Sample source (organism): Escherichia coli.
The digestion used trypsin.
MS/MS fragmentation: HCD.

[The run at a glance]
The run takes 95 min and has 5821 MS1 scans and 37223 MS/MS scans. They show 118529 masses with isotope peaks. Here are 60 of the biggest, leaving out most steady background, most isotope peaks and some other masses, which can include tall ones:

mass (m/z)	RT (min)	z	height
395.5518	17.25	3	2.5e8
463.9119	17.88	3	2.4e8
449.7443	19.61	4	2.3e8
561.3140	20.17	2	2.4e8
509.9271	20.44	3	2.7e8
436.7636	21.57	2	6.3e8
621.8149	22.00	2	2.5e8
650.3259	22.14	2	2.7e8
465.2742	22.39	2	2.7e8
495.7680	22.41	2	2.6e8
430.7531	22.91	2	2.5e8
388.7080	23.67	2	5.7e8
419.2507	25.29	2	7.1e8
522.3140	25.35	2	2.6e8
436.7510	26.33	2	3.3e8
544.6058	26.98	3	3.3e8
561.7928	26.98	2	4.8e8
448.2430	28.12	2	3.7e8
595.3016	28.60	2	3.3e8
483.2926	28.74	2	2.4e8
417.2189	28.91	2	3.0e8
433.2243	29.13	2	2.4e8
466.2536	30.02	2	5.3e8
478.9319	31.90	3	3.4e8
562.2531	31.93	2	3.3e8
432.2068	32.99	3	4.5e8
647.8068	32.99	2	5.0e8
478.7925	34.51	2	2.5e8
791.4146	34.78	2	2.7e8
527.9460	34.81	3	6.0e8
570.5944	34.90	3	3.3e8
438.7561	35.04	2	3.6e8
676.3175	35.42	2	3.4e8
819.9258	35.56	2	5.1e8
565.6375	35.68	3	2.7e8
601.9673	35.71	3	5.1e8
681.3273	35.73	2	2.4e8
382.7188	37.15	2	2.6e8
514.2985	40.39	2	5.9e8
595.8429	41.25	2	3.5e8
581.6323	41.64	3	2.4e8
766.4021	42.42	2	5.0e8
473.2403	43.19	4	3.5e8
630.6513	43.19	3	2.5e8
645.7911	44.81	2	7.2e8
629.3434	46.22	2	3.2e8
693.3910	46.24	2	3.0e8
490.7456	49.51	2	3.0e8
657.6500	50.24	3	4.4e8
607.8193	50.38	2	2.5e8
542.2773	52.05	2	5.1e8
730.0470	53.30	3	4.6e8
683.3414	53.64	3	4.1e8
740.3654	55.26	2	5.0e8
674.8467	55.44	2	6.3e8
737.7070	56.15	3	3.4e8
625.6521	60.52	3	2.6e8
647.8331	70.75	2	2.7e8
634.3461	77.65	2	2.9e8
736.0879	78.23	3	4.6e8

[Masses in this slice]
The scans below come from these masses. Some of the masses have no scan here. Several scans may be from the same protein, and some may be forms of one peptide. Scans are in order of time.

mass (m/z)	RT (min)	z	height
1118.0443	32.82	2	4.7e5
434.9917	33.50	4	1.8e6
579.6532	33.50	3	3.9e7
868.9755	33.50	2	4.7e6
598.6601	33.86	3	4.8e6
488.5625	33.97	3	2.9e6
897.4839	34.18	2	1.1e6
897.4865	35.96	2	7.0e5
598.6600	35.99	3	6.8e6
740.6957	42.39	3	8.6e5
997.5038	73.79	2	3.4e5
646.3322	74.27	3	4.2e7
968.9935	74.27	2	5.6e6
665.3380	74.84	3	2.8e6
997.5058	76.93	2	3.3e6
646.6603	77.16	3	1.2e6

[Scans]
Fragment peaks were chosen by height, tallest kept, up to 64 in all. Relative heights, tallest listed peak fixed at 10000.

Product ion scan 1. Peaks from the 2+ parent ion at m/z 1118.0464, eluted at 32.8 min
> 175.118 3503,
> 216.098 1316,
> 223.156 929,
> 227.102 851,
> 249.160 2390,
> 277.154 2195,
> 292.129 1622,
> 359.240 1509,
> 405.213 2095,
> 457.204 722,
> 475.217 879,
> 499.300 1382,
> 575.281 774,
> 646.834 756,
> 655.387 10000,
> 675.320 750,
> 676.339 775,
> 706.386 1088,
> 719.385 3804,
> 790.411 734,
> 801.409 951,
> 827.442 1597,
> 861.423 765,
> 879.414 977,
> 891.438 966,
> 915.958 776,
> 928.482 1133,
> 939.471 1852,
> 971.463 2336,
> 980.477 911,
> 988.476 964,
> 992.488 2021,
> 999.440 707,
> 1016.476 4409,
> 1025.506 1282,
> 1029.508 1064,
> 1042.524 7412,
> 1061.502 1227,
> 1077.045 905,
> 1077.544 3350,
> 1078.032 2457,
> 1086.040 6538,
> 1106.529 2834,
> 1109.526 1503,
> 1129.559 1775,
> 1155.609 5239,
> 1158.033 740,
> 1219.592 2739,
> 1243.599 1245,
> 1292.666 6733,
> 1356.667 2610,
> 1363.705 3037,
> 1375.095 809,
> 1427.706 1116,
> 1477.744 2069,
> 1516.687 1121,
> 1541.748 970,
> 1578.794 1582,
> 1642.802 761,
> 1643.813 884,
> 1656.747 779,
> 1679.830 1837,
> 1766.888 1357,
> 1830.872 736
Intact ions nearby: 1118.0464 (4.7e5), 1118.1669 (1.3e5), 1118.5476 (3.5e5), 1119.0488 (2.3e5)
Ranked matches:
1. IYQSTTNAHINTGDGVGM(+15.99)AIR	almost certain
Peak annotations: 175.12: y_1; 359.24: y_3; 719.39: y_7; 891.44: y_9; 992.49: y_10; 1106.53: y_11; 1219.59: y_12; 1356.67: y_13; 1427.71: y_14; 1541.75: y_15; 1642.80: y_16; 1830.87: y_18; 1061.50: y_20^2; 277.15: b_2; 405.21: b_3; 879.41: b_8; 1016.48: b_9; 1129.56: b_10; 1243.60: b_11; 1516.69: b_14; 499.30: y_5-CH4SO; 655.39: y_7-CH4SO; 928.48: y_10-CH4SO; 1042.52: y_11-CH4SO; 1155.61: y_12-CH4SO; 1292.67: y_13-CH4SO; 1363.71: y_14-CH4SO; 1477.74: y_15-CH4SO; 1578.79: y_16-CH4SO; 971.46: y_19-NH3^2; 1029.51: y_20-CH4SO^2; 475.22: b_4-NH3; 575.28: b_5-H2O; 676.34: b_6-H2O; 999.44: b_9-NH3; 249.16: a_2; 1086.04: precursor-CH4SO^2; 1109.53: precursor-NH3^2; 1643.81: y_16 isotope

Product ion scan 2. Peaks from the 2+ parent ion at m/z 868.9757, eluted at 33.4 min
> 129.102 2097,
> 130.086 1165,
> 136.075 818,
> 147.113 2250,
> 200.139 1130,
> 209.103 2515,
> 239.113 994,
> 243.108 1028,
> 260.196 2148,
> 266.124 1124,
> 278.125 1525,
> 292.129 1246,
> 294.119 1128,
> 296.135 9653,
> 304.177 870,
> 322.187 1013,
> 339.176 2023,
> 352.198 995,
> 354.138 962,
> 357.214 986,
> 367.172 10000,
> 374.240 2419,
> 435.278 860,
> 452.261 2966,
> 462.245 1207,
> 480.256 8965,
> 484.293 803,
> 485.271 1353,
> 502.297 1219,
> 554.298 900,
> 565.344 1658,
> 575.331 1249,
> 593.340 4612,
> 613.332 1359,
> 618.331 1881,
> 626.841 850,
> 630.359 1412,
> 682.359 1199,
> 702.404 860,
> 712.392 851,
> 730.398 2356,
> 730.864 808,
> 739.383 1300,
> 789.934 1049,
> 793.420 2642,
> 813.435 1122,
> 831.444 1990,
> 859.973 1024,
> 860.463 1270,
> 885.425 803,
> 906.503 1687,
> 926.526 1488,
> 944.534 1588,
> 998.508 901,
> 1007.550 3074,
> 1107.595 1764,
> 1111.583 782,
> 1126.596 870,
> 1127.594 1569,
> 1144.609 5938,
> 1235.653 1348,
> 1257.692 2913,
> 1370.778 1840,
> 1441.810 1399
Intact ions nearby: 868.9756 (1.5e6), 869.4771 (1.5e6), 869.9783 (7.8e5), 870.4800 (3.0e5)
Ranked matches:
1. TGHALLHTLYQQNLK	almost certain
Peak annotations: 147.11: y_1; 260.20: y_2; 374.24: y_3; 502.30: y_4; 630.36: y_5; 793.42: y_6; 906.50: y_7; 1007.55: y_8; 1144.61: y_9; 1257.69: y_10; 1370.78: y_11; 1441.81: y_12; 789.93: y_13^2; 296.14: b_3; 367.17: b_4; 480.26: b_5; 593.34: b_6; 730.40: b_7; 831.44: b_8; 944.53: b_9; 1107.60: b_10; 554.30: b_10^2; 1235.65: b_11; 618.33: b_11^2; 682.36: b_12^2; 739.38: b_13^2; 129.10: y_1-H2O; 130.09: y_1-NH3; 357.21: y_3-NH3; 485.27: y_4-NH3; 613.33: y_5-NH3; 1126.60: y_9-H2O; 1127.59: y_9-NH3; 278.13: b_3-H2O; 462.25: b_5-H2O; 575.33: b_6-H2O; 712.39: b_7-H2O; 813.44: b_8-H2O; 926.53: b_9-H2O; 730.86: b_13-NH3^2; 339.18: a_4; 452.26: a_5; 565.34: a_6; 702.40: a_7; 859.97: precursor-H2O^2; 860.46: precursor-NH3^2; 209.10: HA internal; 239.11: HT internal; 243.11: QN internal; 266.12: GHA internal; 292.13: YQ internal; 322.19: HAL internal; 352.20: LHT internal; 136.08: imm. Y

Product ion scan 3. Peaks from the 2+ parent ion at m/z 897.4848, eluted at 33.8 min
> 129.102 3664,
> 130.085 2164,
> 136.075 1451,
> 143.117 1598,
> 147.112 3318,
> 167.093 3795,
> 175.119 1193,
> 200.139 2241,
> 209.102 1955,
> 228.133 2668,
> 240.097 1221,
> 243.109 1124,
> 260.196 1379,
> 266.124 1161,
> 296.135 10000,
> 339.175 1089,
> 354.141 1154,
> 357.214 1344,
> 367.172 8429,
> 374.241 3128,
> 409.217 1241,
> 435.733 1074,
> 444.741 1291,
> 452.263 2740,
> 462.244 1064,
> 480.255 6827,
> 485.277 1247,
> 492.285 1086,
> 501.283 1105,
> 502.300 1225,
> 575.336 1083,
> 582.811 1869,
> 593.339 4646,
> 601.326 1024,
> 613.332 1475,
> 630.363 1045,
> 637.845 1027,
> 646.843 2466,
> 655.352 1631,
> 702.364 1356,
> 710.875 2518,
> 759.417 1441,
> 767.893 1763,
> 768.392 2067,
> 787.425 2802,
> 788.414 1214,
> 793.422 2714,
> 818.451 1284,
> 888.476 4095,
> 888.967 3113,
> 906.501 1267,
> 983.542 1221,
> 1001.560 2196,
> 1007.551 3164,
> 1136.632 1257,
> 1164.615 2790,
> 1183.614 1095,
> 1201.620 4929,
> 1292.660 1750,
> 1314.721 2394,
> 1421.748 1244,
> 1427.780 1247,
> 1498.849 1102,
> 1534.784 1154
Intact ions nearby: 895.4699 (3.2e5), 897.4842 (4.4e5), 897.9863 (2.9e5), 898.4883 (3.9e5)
Against scan 2, this peptide measures about 57.02 Da heavier. The peaks in common include that scan's y_1, y_2, y_3, y_4, y_5, y_6, y_7 and y_8. Shifted by that mass, divided by the ion's charge: scan 2's b_7 to 787.43, b_8 to 888.48, b_9 to 1001.56, b_10 to 1164.62, b_10^2 to 582.81.
Ranked matches:
1. TGHALLH(+57.02)TLYQQNLK	highly likely
Peak annotations: 147.11: y_1; 260.20: y_2; 374.24: y_3; 502.30: y_4; 630.36: y_5; 793.42: y_6; 906.50: y_7; 1007.55: y_8; 1201.62: y_9; 601.33: y_9^2; 1314.72: y_10; 1427.78: y_11; 1498.85: y_12; 818.45: y_13^2; 296.14: b_3; 367.17: b_4; 480.26: b_5; 593.34: b_6; 787.43: b_7; 888.48: b_8; 444.74: b_8^2; 1001.56: b_9; 501.28: b_9^2; 1164.62: b_10; 582.81: b_10^2; 1292.66: b_11; 646.84: b_11^2; 710.88: b_12^2; 1534.78: b_13; 767.89: b_13^2; 129.10: y_1-H2O; 130.09: y_1-NH3; 357.21: y_3-NH3; 485.28: y_4-NH3; 613.33: y_5-NH3; 1183.61: y_9-H2O; 462.24: b_5-H2O; 575.34: b_6-H2O; 435.73: b_8-H2O^2; 983.54: b_9-H2O; 637.85: b_11-H2O^2; 702.36: b_12-NH3^2; 452.26: a_5; 888.97: precursor-NH3^2; 200.14: NL-CO internal; 209.10: HA internal; 228.13: NL internal; 243.11: QN internal; 266.12: GHA internal; 136.08: imm. Y; 768.39: b_13^2 isotope

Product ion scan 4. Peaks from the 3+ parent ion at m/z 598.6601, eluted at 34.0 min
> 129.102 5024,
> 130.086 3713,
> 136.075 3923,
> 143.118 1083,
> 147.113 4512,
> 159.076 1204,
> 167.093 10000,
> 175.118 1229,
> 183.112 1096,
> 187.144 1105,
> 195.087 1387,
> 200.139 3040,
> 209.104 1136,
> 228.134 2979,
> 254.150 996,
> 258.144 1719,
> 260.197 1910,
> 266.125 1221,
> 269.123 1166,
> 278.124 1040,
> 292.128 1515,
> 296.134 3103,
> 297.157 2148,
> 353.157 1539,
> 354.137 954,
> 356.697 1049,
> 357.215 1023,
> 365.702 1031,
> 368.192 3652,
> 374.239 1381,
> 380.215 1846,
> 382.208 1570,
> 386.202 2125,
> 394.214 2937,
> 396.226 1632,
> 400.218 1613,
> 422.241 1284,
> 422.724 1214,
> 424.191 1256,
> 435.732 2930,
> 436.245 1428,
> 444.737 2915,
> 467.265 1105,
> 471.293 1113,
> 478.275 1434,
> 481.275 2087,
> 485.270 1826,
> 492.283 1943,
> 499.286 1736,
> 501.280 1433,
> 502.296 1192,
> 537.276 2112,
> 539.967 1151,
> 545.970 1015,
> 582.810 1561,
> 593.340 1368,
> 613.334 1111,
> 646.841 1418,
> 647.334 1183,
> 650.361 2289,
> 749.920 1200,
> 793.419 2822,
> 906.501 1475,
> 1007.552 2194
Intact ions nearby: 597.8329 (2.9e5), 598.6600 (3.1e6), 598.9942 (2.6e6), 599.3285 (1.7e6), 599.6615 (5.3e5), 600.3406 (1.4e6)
Same neutral mass and time as scan 3, whose b_10^2, b_11^2, y_2, y_3, y_4, y_6, y_7 and y_8 are here too. So this is probably the same peptide, although on its own this scan gives no match.
Ranked matches: unassigned

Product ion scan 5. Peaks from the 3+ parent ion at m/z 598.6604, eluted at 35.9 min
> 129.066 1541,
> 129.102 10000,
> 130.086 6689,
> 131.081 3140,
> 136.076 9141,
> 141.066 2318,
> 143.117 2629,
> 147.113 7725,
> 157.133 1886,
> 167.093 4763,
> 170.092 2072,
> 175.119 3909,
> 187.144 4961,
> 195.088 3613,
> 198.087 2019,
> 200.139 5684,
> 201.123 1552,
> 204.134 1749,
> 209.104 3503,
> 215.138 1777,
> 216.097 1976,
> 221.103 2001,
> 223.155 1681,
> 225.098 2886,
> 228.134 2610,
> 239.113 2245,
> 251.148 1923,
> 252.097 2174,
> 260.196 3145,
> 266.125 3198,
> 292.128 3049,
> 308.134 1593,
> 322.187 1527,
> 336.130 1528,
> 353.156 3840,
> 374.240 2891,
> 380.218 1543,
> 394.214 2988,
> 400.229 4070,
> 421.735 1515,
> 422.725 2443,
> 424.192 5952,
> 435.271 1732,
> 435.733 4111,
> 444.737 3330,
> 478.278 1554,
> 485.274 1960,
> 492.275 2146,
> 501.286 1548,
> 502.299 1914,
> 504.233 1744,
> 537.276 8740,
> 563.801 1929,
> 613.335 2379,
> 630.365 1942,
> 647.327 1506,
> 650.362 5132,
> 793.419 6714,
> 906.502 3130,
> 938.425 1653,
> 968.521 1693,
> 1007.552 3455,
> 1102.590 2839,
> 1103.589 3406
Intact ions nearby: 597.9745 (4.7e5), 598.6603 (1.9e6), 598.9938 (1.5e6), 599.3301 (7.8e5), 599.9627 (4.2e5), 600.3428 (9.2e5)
The same neutral mass as scan 3, at another charge, but 2 min later. A modification may sit on another residue here, which would move the fragments between the two sites. Shared peaks include that scan's b_8^2, y_1, y_2, y_3, y_4, y_6, y_7 and y_8.
Ranked matches:
1. (+57.02)-TGHALLHTLYQQNLK	more likely than not
Peak annotations: 147.11: y_1; 260.20: y_2; 374.24: y_3; 502.30: y_4; 793.42: y_6; 906.50: y_7; 1007.55: y_8; 216.10: b_2; 353.16: b_3; 424.19: b_4; 537.28: b_5; 650.36: b_6; 394.21: b_7^2; 444.74: b_8^2; 129.10: y_1-H2O; 130.09: y_1-NH3; 485.27: y_4-NH3; 613.34: y_5-NH3; 563.80: y_9-H2O^2; 198.09: b_2-H2O; 435.73: b_8-H2O^2; 492.28: b_9-H2O^2; 131.08: a_1; 167.09: GH-CO internal; 187.14: TL-CO internal; 195.09: GH internal; 200.14: NL-CO internal; 209.10: HA internal; 215.14: TL internal; 221.10: HT-H2O internal; 223.16: LH-CO internal; 228.13: NL internal; 239.11: HT internal; 251.15: LH internal; 266.13: GHA internal; 292.13: YQ internal; 322.19: HAL internal; 435.27: HALL internal; 136.08: imm. Y

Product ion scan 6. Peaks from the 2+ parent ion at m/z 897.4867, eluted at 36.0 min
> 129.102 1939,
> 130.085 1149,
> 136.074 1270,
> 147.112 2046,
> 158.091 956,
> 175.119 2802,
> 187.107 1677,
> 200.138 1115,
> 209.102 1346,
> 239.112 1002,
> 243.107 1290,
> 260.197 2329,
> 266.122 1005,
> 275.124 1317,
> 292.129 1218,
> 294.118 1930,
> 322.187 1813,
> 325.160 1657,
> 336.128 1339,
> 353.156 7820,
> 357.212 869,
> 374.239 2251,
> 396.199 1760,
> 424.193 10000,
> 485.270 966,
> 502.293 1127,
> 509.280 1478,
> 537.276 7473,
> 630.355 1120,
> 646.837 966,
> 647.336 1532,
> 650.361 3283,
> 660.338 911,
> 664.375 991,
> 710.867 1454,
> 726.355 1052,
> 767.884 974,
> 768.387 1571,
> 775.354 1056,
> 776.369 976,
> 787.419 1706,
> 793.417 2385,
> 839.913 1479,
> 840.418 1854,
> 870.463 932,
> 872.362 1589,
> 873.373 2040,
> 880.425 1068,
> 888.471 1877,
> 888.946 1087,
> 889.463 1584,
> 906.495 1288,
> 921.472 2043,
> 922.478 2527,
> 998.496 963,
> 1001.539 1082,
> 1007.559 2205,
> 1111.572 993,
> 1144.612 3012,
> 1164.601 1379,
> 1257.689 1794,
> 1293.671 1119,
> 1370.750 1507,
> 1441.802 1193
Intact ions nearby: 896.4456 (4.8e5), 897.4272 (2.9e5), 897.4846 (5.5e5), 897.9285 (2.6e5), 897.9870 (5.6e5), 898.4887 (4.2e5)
Same precursor as scan 3, but 2 min later. A modification may sit on another residue here, which would move the fragments between the two sites. Shared peaks include that scan's y_1, y_2, y_3, y_4, y_5, y_6, y_7 and y_8.
Ranked matches:
1. (+57.02)-TGHALLHTLYQQNLK	more likely than not
Peak annotations: 147.11: y_1; 260.20: y_2; 374.24: y_3; 502.29: y_4; 630.36: y_5; 793.42: y_6; 906.50: y_7; 1007.56: y_8; 1144.61: y_9; 1257.69: y_10; 1441.80: y_12; 353.16: b_3; 424.19: b_4; 537.28: b_5; 650.36: b_6; 787.42: b_7; 888.47: b_8; 1001.54: b_9; 1164.60: b_10; 646.84: b_11^2; 710.87: b_12^2; 767.88: b_13^2; 129.10: y_1-H2O; 130.09: y_1-NH3; 357.21: y_3-NH3; 485.27: y_4-NH3; 889.46: y_7-NH3; 870.46: b_8-H2O; 325.16: a_3; 396.20: a_4; 509.28: a_5; 209.10: HA internal; 239.11: HT internal; 243.11: QN internal; 266.12: GHA internal; 292.13: YQ internal; 322.19: HAL internal; 136.07: imm. Y; 647.34: b_11^2 isotope; 768.39: b_13^2 isotope

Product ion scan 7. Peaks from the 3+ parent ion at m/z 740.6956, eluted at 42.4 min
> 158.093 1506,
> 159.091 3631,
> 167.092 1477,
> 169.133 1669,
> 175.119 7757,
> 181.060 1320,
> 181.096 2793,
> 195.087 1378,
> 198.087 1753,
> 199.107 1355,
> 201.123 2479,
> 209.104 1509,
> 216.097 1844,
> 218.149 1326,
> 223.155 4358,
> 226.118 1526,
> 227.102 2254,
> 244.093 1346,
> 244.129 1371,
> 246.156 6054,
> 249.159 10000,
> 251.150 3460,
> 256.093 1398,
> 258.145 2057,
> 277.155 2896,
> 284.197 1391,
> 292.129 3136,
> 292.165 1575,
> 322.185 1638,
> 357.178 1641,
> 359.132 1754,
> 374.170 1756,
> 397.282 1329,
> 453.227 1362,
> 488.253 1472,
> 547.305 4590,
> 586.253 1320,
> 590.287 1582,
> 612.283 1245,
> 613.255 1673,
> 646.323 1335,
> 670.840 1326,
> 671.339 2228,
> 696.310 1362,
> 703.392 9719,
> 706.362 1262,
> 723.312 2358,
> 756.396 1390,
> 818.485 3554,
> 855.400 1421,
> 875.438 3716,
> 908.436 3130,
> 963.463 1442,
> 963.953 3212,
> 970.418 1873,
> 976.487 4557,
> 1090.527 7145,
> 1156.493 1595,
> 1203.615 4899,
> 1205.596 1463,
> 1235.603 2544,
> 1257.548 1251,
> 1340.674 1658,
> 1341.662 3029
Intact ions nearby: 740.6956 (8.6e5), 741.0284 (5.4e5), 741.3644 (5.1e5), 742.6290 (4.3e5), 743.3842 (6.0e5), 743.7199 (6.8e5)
Ranked matches:
1. IYQSTTN(+0.98)AHINTGDGVGMAIR	highly likely
Peak annotations: 175.12: y_1; 547.31: y_5; 703.39: y_7; 875.44: y_9; 976.49: y_10; 1090.53: y_11; 1203.62: y_12; 1340.67: y_13; 670.84: y_13^2; 706.36: y_14^2; 908.44: y_18^2; 277.16: b_2; 158.09: y_1-NH3; 963.46: y_19-H2O^2; 963.95: y_19-NH3^2; 249.16: a_2; 198.09: QS-H2O internal; 209.10: AH internal; 216.10: QS internal; 223.16: HI-CO internal; 251.15: HI internal; 292.13: YQ internal; 322.19: AHI internal

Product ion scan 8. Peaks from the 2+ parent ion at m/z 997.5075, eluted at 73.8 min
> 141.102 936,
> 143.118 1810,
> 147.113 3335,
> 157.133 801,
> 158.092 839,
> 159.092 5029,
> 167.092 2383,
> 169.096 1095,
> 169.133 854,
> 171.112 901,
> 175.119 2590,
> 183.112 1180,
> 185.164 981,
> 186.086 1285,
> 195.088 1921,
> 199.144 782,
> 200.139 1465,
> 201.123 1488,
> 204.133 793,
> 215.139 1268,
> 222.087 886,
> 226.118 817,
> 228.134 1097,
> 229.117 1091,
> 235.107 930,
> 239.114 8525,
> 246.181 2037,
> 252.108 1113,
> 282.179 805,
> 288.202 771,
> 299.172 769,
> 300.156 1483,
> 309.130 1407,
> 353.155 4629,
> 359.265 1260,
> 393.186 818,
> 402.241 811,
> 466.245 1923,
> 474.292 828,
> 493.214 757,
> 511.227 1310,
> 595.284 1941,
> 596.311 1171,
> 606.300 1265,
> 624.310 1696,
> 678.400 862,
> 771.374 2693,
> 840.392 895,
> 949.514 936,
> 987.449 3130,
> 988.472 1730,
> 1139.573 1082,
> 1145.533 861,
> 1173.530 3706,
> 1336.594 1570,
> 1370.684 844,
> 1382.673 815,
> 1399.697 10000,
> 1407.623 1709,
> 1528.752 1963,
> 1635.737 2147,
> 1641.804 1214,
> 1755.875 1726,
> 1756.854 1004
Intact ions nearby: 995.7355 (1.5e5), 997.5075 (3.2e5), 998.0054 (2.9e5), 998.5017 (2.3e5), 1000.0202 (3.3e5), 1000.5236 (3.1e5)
Ranked matches:
1. NH(+57.02)TTIFSEWYALDLVK	less likely
2. (+57.02)-NHTTIFSEWYALDLVK	less likely
Peak annotations (top candidate): 147.11: y_1; 246.18: y_2; 359.27: y_3; 474.29: y_4; 1370.68: y_11; 309.13: b_2; 511.23: b_4; 624.31: b_5; 771.37: b_6; 987.45: b_8; 1173.53: b_9; 1336.59: b_10; 1407.62: b_11; 1635.74: b_13; 493.21: b_4-H2O; 606.30: b_5-H2O; 840.39: b_7-H2O; 596.31: a_5; 1145.53: a_9; 300.16: ALD internal; 159.09: imm. W

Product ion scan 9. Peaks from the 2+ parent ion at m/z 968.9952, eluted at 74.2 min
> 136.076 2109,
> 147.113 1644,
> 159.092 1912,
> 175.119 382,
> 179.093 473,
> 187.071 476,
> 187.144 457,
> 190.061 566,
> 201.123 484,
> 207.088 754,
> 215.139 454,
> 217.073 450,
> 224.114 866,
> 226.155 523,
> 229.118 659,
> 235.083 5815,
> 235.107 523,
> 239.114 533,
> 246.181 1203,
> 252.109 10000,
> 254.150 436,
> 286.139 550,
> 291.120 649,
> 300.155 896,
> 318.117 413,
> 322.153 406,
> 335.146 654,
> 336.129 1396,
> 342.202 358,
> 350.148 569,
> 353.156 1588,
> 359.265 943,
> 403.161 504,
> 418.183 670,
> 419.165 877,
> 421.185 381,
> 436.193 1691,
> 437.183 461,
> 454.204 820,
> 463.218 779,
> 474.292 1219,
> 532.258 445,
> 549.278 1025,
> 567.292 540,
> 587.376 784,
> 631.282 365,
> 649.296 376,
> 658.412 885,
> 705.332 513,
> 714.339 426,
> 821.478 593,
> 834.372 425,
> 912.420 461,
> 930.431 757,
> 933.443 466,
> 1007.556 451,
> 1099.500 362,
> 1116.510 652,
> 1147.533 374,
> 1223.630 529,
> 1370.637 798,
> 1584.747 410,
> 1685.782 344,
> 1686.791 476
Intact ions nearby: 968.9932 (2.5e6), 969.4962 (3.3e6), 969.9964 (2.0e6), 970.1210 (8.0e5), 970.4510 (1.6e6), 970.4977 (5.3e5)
Ranked matches:
1. NHTTIFSEWYALDLVK	almost certain
Peak annotations: 147.11: y_1; 246.18: y_2; 359.27: y_3; 474.29: y_4; 587.38: y_5; 658.41: y_6; 821.48: y_7; 1007.56: y_8; 1223.63: y_10; 252.11: b_2; 353.16: b_3; 454.20: b_4; 567.29: b_5; 930.43: b_8; 1116.51: b_9; 235.08: b_2-NH3; 335.15: b_3-H2O; 336.13: b_3-NH3; 436.19: b_4-H2O; 549.28: b_5-H2O; 912.42: b_8-H2O; 631.28: b_10-H2O^2; 224.11: a_2; 187.14: TI-CO internal; 201.12: LD-CO internal; 215.14: TI internal; 229.12: LD internal; 235.11: FS internal; 239.11: HT internal; 300.16: ALD internal; 322.15: WY-CO internal; 342.20: LDL internal; 350.15: WY internal; 403.16: SEW internal; 421.19: WYA internal; 463.22: YALD internal; 136.08: imm. Y; 159.09: imm. W

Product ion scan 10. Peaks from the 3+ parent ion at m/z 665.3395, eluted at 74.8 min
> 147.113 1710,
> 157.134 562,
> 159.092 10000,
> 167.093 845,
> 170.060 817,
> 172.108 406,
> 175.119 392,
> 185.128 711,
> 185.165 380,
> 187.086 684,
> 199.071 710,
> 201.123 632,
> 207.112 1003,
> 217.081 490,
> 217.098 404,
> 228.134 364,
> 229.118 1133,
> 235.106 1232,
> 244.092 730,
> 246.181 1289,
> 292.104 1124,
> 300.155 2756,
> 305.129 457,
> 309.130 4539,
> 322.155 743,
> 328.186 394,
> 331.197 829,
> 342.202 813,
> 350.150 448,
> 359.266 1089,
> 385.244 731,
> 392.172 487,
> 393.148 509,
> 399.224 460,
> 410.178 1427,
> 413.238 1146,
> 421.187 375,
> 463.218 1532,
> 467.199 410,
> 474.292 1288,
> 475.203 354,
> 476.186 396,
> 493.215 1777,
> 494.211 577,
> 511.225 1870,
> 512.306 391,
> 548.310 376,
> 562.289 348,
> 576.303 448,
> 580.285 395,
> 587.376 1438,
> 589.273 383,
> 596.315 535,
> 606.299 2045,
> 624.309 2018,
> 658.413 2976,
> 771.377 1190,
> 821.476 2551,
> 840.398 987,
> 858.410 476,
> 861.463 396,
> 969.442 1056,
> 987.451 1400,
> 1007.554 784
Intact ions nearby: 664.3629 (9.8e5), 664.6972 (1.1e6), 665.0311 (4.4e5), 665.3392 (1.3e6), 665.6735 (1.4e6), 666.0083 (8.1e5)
Relative to scan 9, this peptide measures about 57.02 Da heavier. Shared peaks include scan 9's y_1, y_2, y_3, y_4, y_5, y_6, y_7 and y_8. Shifted by that mass: that scan's b_2 to 309.13, b_3 to 410.18, b_4 to 511.23, b_5 to 624.31, b_8 to 987.45.
Ranked matches:
1. (+57.02)-NHTTIFSEWYALDLVK	more likely than not
2. NH(+57.02)TTIFSEWYALDLVK	less likely
Peak annotations (top candidate): 147.11: y_1; 246.18: y_2; 359.27: y_3; 474.29: y_4; 587.38: y_5; 658.41: y_6; 821.48: y_7; 1007.55: y_8; 309.13: b_2; 410.18: b_3; 511.23: b_4; 624.31: b_5; 771.38: b_6; 858.41: b_7; 987.45: b_8; 292.10: b_2-NH3; 392.17: b_3-H2O; 393.15: b_3-NH3; 493.22: b_4-H2O; 606.30: b_5-H2O; 840.40: b_7-H2O; 969.44: b_8-H2O; 596.32: a_5; 157.13: AL-CO internal; 185.13: AL internal; 199.07: SE-H2O internal; 201.12: LD-CO internal; 207.11: FS-CO internal; 217.08: SE internal; 217.10: FS-H2O internal; 229.12: LD internal; 235.11: FS internal; 300.16: ALD internal; 322.16: WY-CO internal; 328.19: DLV internal; 342.20: LDL internal; 350.15: WY internal; 413.24: ALDL internal; 421.19: WYA internal; 463.22: YALD internal; 159.09: imm. W

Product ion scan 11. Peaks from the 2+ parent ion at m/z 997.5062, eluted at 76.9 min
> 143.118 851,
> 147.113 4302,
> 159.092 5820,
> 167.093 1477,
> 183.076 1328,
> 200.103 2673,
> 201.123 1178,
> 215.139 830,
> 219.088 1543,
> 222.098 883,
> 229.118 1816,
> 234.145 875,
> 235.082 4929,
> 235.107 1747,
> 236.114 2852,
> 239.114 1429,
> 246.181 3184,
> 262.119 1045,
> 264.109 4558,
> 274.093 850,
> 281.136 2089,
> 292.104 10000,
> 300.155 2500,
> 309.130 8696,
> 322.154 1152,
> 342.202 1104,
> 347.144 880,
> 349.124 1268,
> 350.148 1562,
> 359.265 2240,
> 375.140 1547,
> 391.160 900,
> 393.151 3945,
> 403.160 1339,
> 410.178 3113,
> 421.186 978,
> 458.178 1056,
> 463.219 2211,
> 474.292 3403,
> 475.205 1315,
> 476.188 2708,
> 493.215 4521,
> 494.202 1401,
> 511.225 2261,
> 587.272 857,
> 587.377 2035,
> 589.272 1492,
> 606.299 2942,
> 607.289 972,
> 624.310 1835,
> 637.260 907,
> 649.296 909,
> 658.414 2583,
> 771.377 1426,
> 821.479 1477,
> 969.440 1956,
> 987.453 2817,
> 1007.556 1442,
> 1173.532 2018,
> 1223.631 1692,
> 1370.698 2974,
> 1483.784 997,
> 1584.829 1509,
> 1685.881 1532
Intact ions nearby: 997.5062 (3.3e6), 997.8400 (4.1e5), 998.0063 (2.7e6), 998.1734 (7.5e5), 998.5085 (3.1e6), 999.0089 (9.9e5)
Relative to scan 9, this peptide measures about 57.02 Da heavier. Shared peaks include that scan's y_2, y_3, y_4, y_5, y_6, y_7, y_8 and y_10. Shifted by that mass: scan 9's b_2 to 309.13, b_3 to 410.18, b_4 to 511.23, b_5 to 624.31, b_8 to 987.45.
Ranked matches:
1. (+57.02)-NHTTIFSEWYALDLVK	more likely than not
2. NH(+57.02)TTIFSEWYALDLVK	less likely
Peak annotations (top candidate): 147.11: y_1; 246.18: y_2; 359.27: y_3; 474.29: y_4; 587.38: y_5; 658.41: y_6; 821.48: y_7; 1007.56: y_8; 1223.63: y_10; 1370.70: y_11; 1483.78: y_12; 1584.83: y_13; 1685.88: y_14; 309.13: b_2; 410.18: b_3; 511.23: b_4; 624.31: b_5; 771.38: b_6; 987.45: b_8; 1173.53: b_9; 587.27: b_9^2; 292.10: b_2-NH3; 393.15: b_3-NH3; 493.22: b_4-H2O; 494.20: b_4-NH3; 606.30: b_5-H2O; 607.29: b_5-NH3; 969.44: b_8-H2O; 281.14: a_2; 201.12: LD-CO internal; 215.14: TI internal; 229.12: LD internal; 235.11: FS internal; 239.11: HT internal; 300.16: ALD internal; 322.15: WY-CO internal; 342.20: LDL internal; 350.15: WY internal; 403.16: SEW internal; 421.19: WYA internal; 463.22: YALD internal; 159.09: imm. W

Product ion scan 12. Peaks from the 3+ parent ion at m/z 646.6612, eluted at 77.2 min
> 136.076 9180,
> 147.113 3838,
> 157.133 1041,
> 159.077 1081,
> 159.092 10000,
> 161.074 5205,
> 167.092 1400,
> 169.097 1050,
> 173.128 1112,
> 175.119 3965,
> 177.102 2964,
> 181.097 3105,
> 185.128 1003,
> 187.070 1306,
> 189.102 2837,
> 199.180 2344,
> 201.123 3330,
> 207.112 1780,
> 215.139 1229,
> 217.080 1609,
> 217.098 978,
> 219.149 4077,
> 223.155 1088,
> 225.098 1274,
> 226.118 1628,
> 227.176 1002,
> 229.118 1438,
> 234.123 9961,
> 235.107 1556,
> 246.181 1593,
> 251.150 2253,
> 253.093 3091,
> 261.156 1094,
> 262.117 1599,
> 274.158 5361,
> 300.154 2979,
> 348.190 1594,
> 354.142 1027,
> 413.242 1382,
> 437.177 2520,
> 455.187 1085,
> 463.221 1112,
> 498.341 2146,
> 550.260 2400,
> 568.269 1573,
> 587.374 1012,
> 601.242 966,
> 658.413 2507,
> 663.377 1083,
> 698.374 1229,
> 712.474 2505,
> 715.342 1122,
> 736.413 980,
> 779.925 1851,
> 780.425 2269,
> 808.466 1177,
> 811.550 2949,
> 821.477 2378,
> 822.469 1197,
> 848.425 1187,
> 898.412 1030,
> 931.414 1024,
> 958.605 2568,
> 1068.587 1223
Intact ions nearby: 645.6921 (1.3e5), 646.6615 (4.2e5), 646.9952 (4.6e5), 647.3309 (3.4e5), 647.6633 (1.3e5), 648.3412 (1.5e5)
Relative to scan 9, this peptide measures about 0.99 Da heavier. The peaks in common include that scan's y_1, y_2, y_5, y_6 and y_7. Shifted by that mass: that scan's b_2 to 253.09, b_3 to 354.14, b_4 to 455.19, b_5 to 568.27, b_8 to 931.41.
Ranked matches:
1. N(+0.98)HTTIFSEWYALDLVK	almost certain
Peak annotations: 147.11: y_1; 246.18: y_2; 587.37: y_5; 658.41: y_6; 821.48: y_7; 253.09: b_2; 354.14: b_3; 455.19: b_4; 568.27: b_5; 715.34: b_6; 931.41: b_8; 437.18: b_4-H2O; 550.26: b_5-H2O; 225.10: a_2; 300.15: ALD internal; 348.19: IFS internal; 413.24: ALDL internal; 463.22: YALD internal; 136.08: imm. Y; 159.09: imm. W

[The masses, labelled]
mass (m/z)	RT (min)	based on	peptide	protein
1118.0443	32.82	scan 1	IYQSTTNAHINTGDGVGM(+15.99)AIR	sdhA
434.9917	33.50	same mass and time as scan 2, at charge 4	TGHALLHTLYQQNLK	sdhA
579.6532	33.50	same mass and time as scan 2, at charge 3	TGHALLHTLYQQNLK	sdhA
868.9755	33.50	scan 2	TGHALLHTLYQQNLK	sdhA
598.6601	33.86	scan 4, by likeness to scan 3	TGHALLH(+57.02)TLYQQNLK	sdhA
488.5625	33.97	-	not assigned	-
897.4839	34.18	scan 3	TGHALLH(+57.02)TLYQQNLK	sdhA
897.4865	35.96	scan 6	(+57.02)-TGHALLHTLYQQNLK (uncertain)	sdhA, if the peptide is right
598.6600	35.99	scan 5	(+57.02)-TGHALLHTLYQQNLK (uncertain)	sdhA, if the peptide is right
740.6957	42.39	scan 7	IYQSTTN(+0.98)AHINTGDGVGMAIR	sdhA
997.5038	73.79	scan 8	NH(+57.02)TTIFSEWYALDLVK (only a guess)	sdhA, if the peptide is right
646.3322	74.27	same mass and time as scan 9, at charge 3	NHTTIFSEWYALDLVK	sdhA
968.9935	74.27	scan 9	NHTTIFSEWYALDLVK	sdhA
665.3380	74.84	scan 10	(+57.02)-NHTTIFSEWYALDLVK (uncertain)	sdhA, if the peptide is right
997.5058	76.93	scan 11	(+57.02)-NHTTIFSEWYALDLVK (uncertain)	sdhA, if the peptide is right
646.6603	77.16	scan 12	N(+0.98)HTTIFSEWYALDLVK	sdhA

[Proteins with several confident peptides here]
- Scans 1, 2, 3, 7, 9 and 12: 3 peptides of Succinate dehydrogenase flavoprotein subunit (sdhA, P0AC43). These scans cover residues 141-171 and 208-228 of its 588 residues. Scans 5, 6, 8, 10 and 11 may belong here too.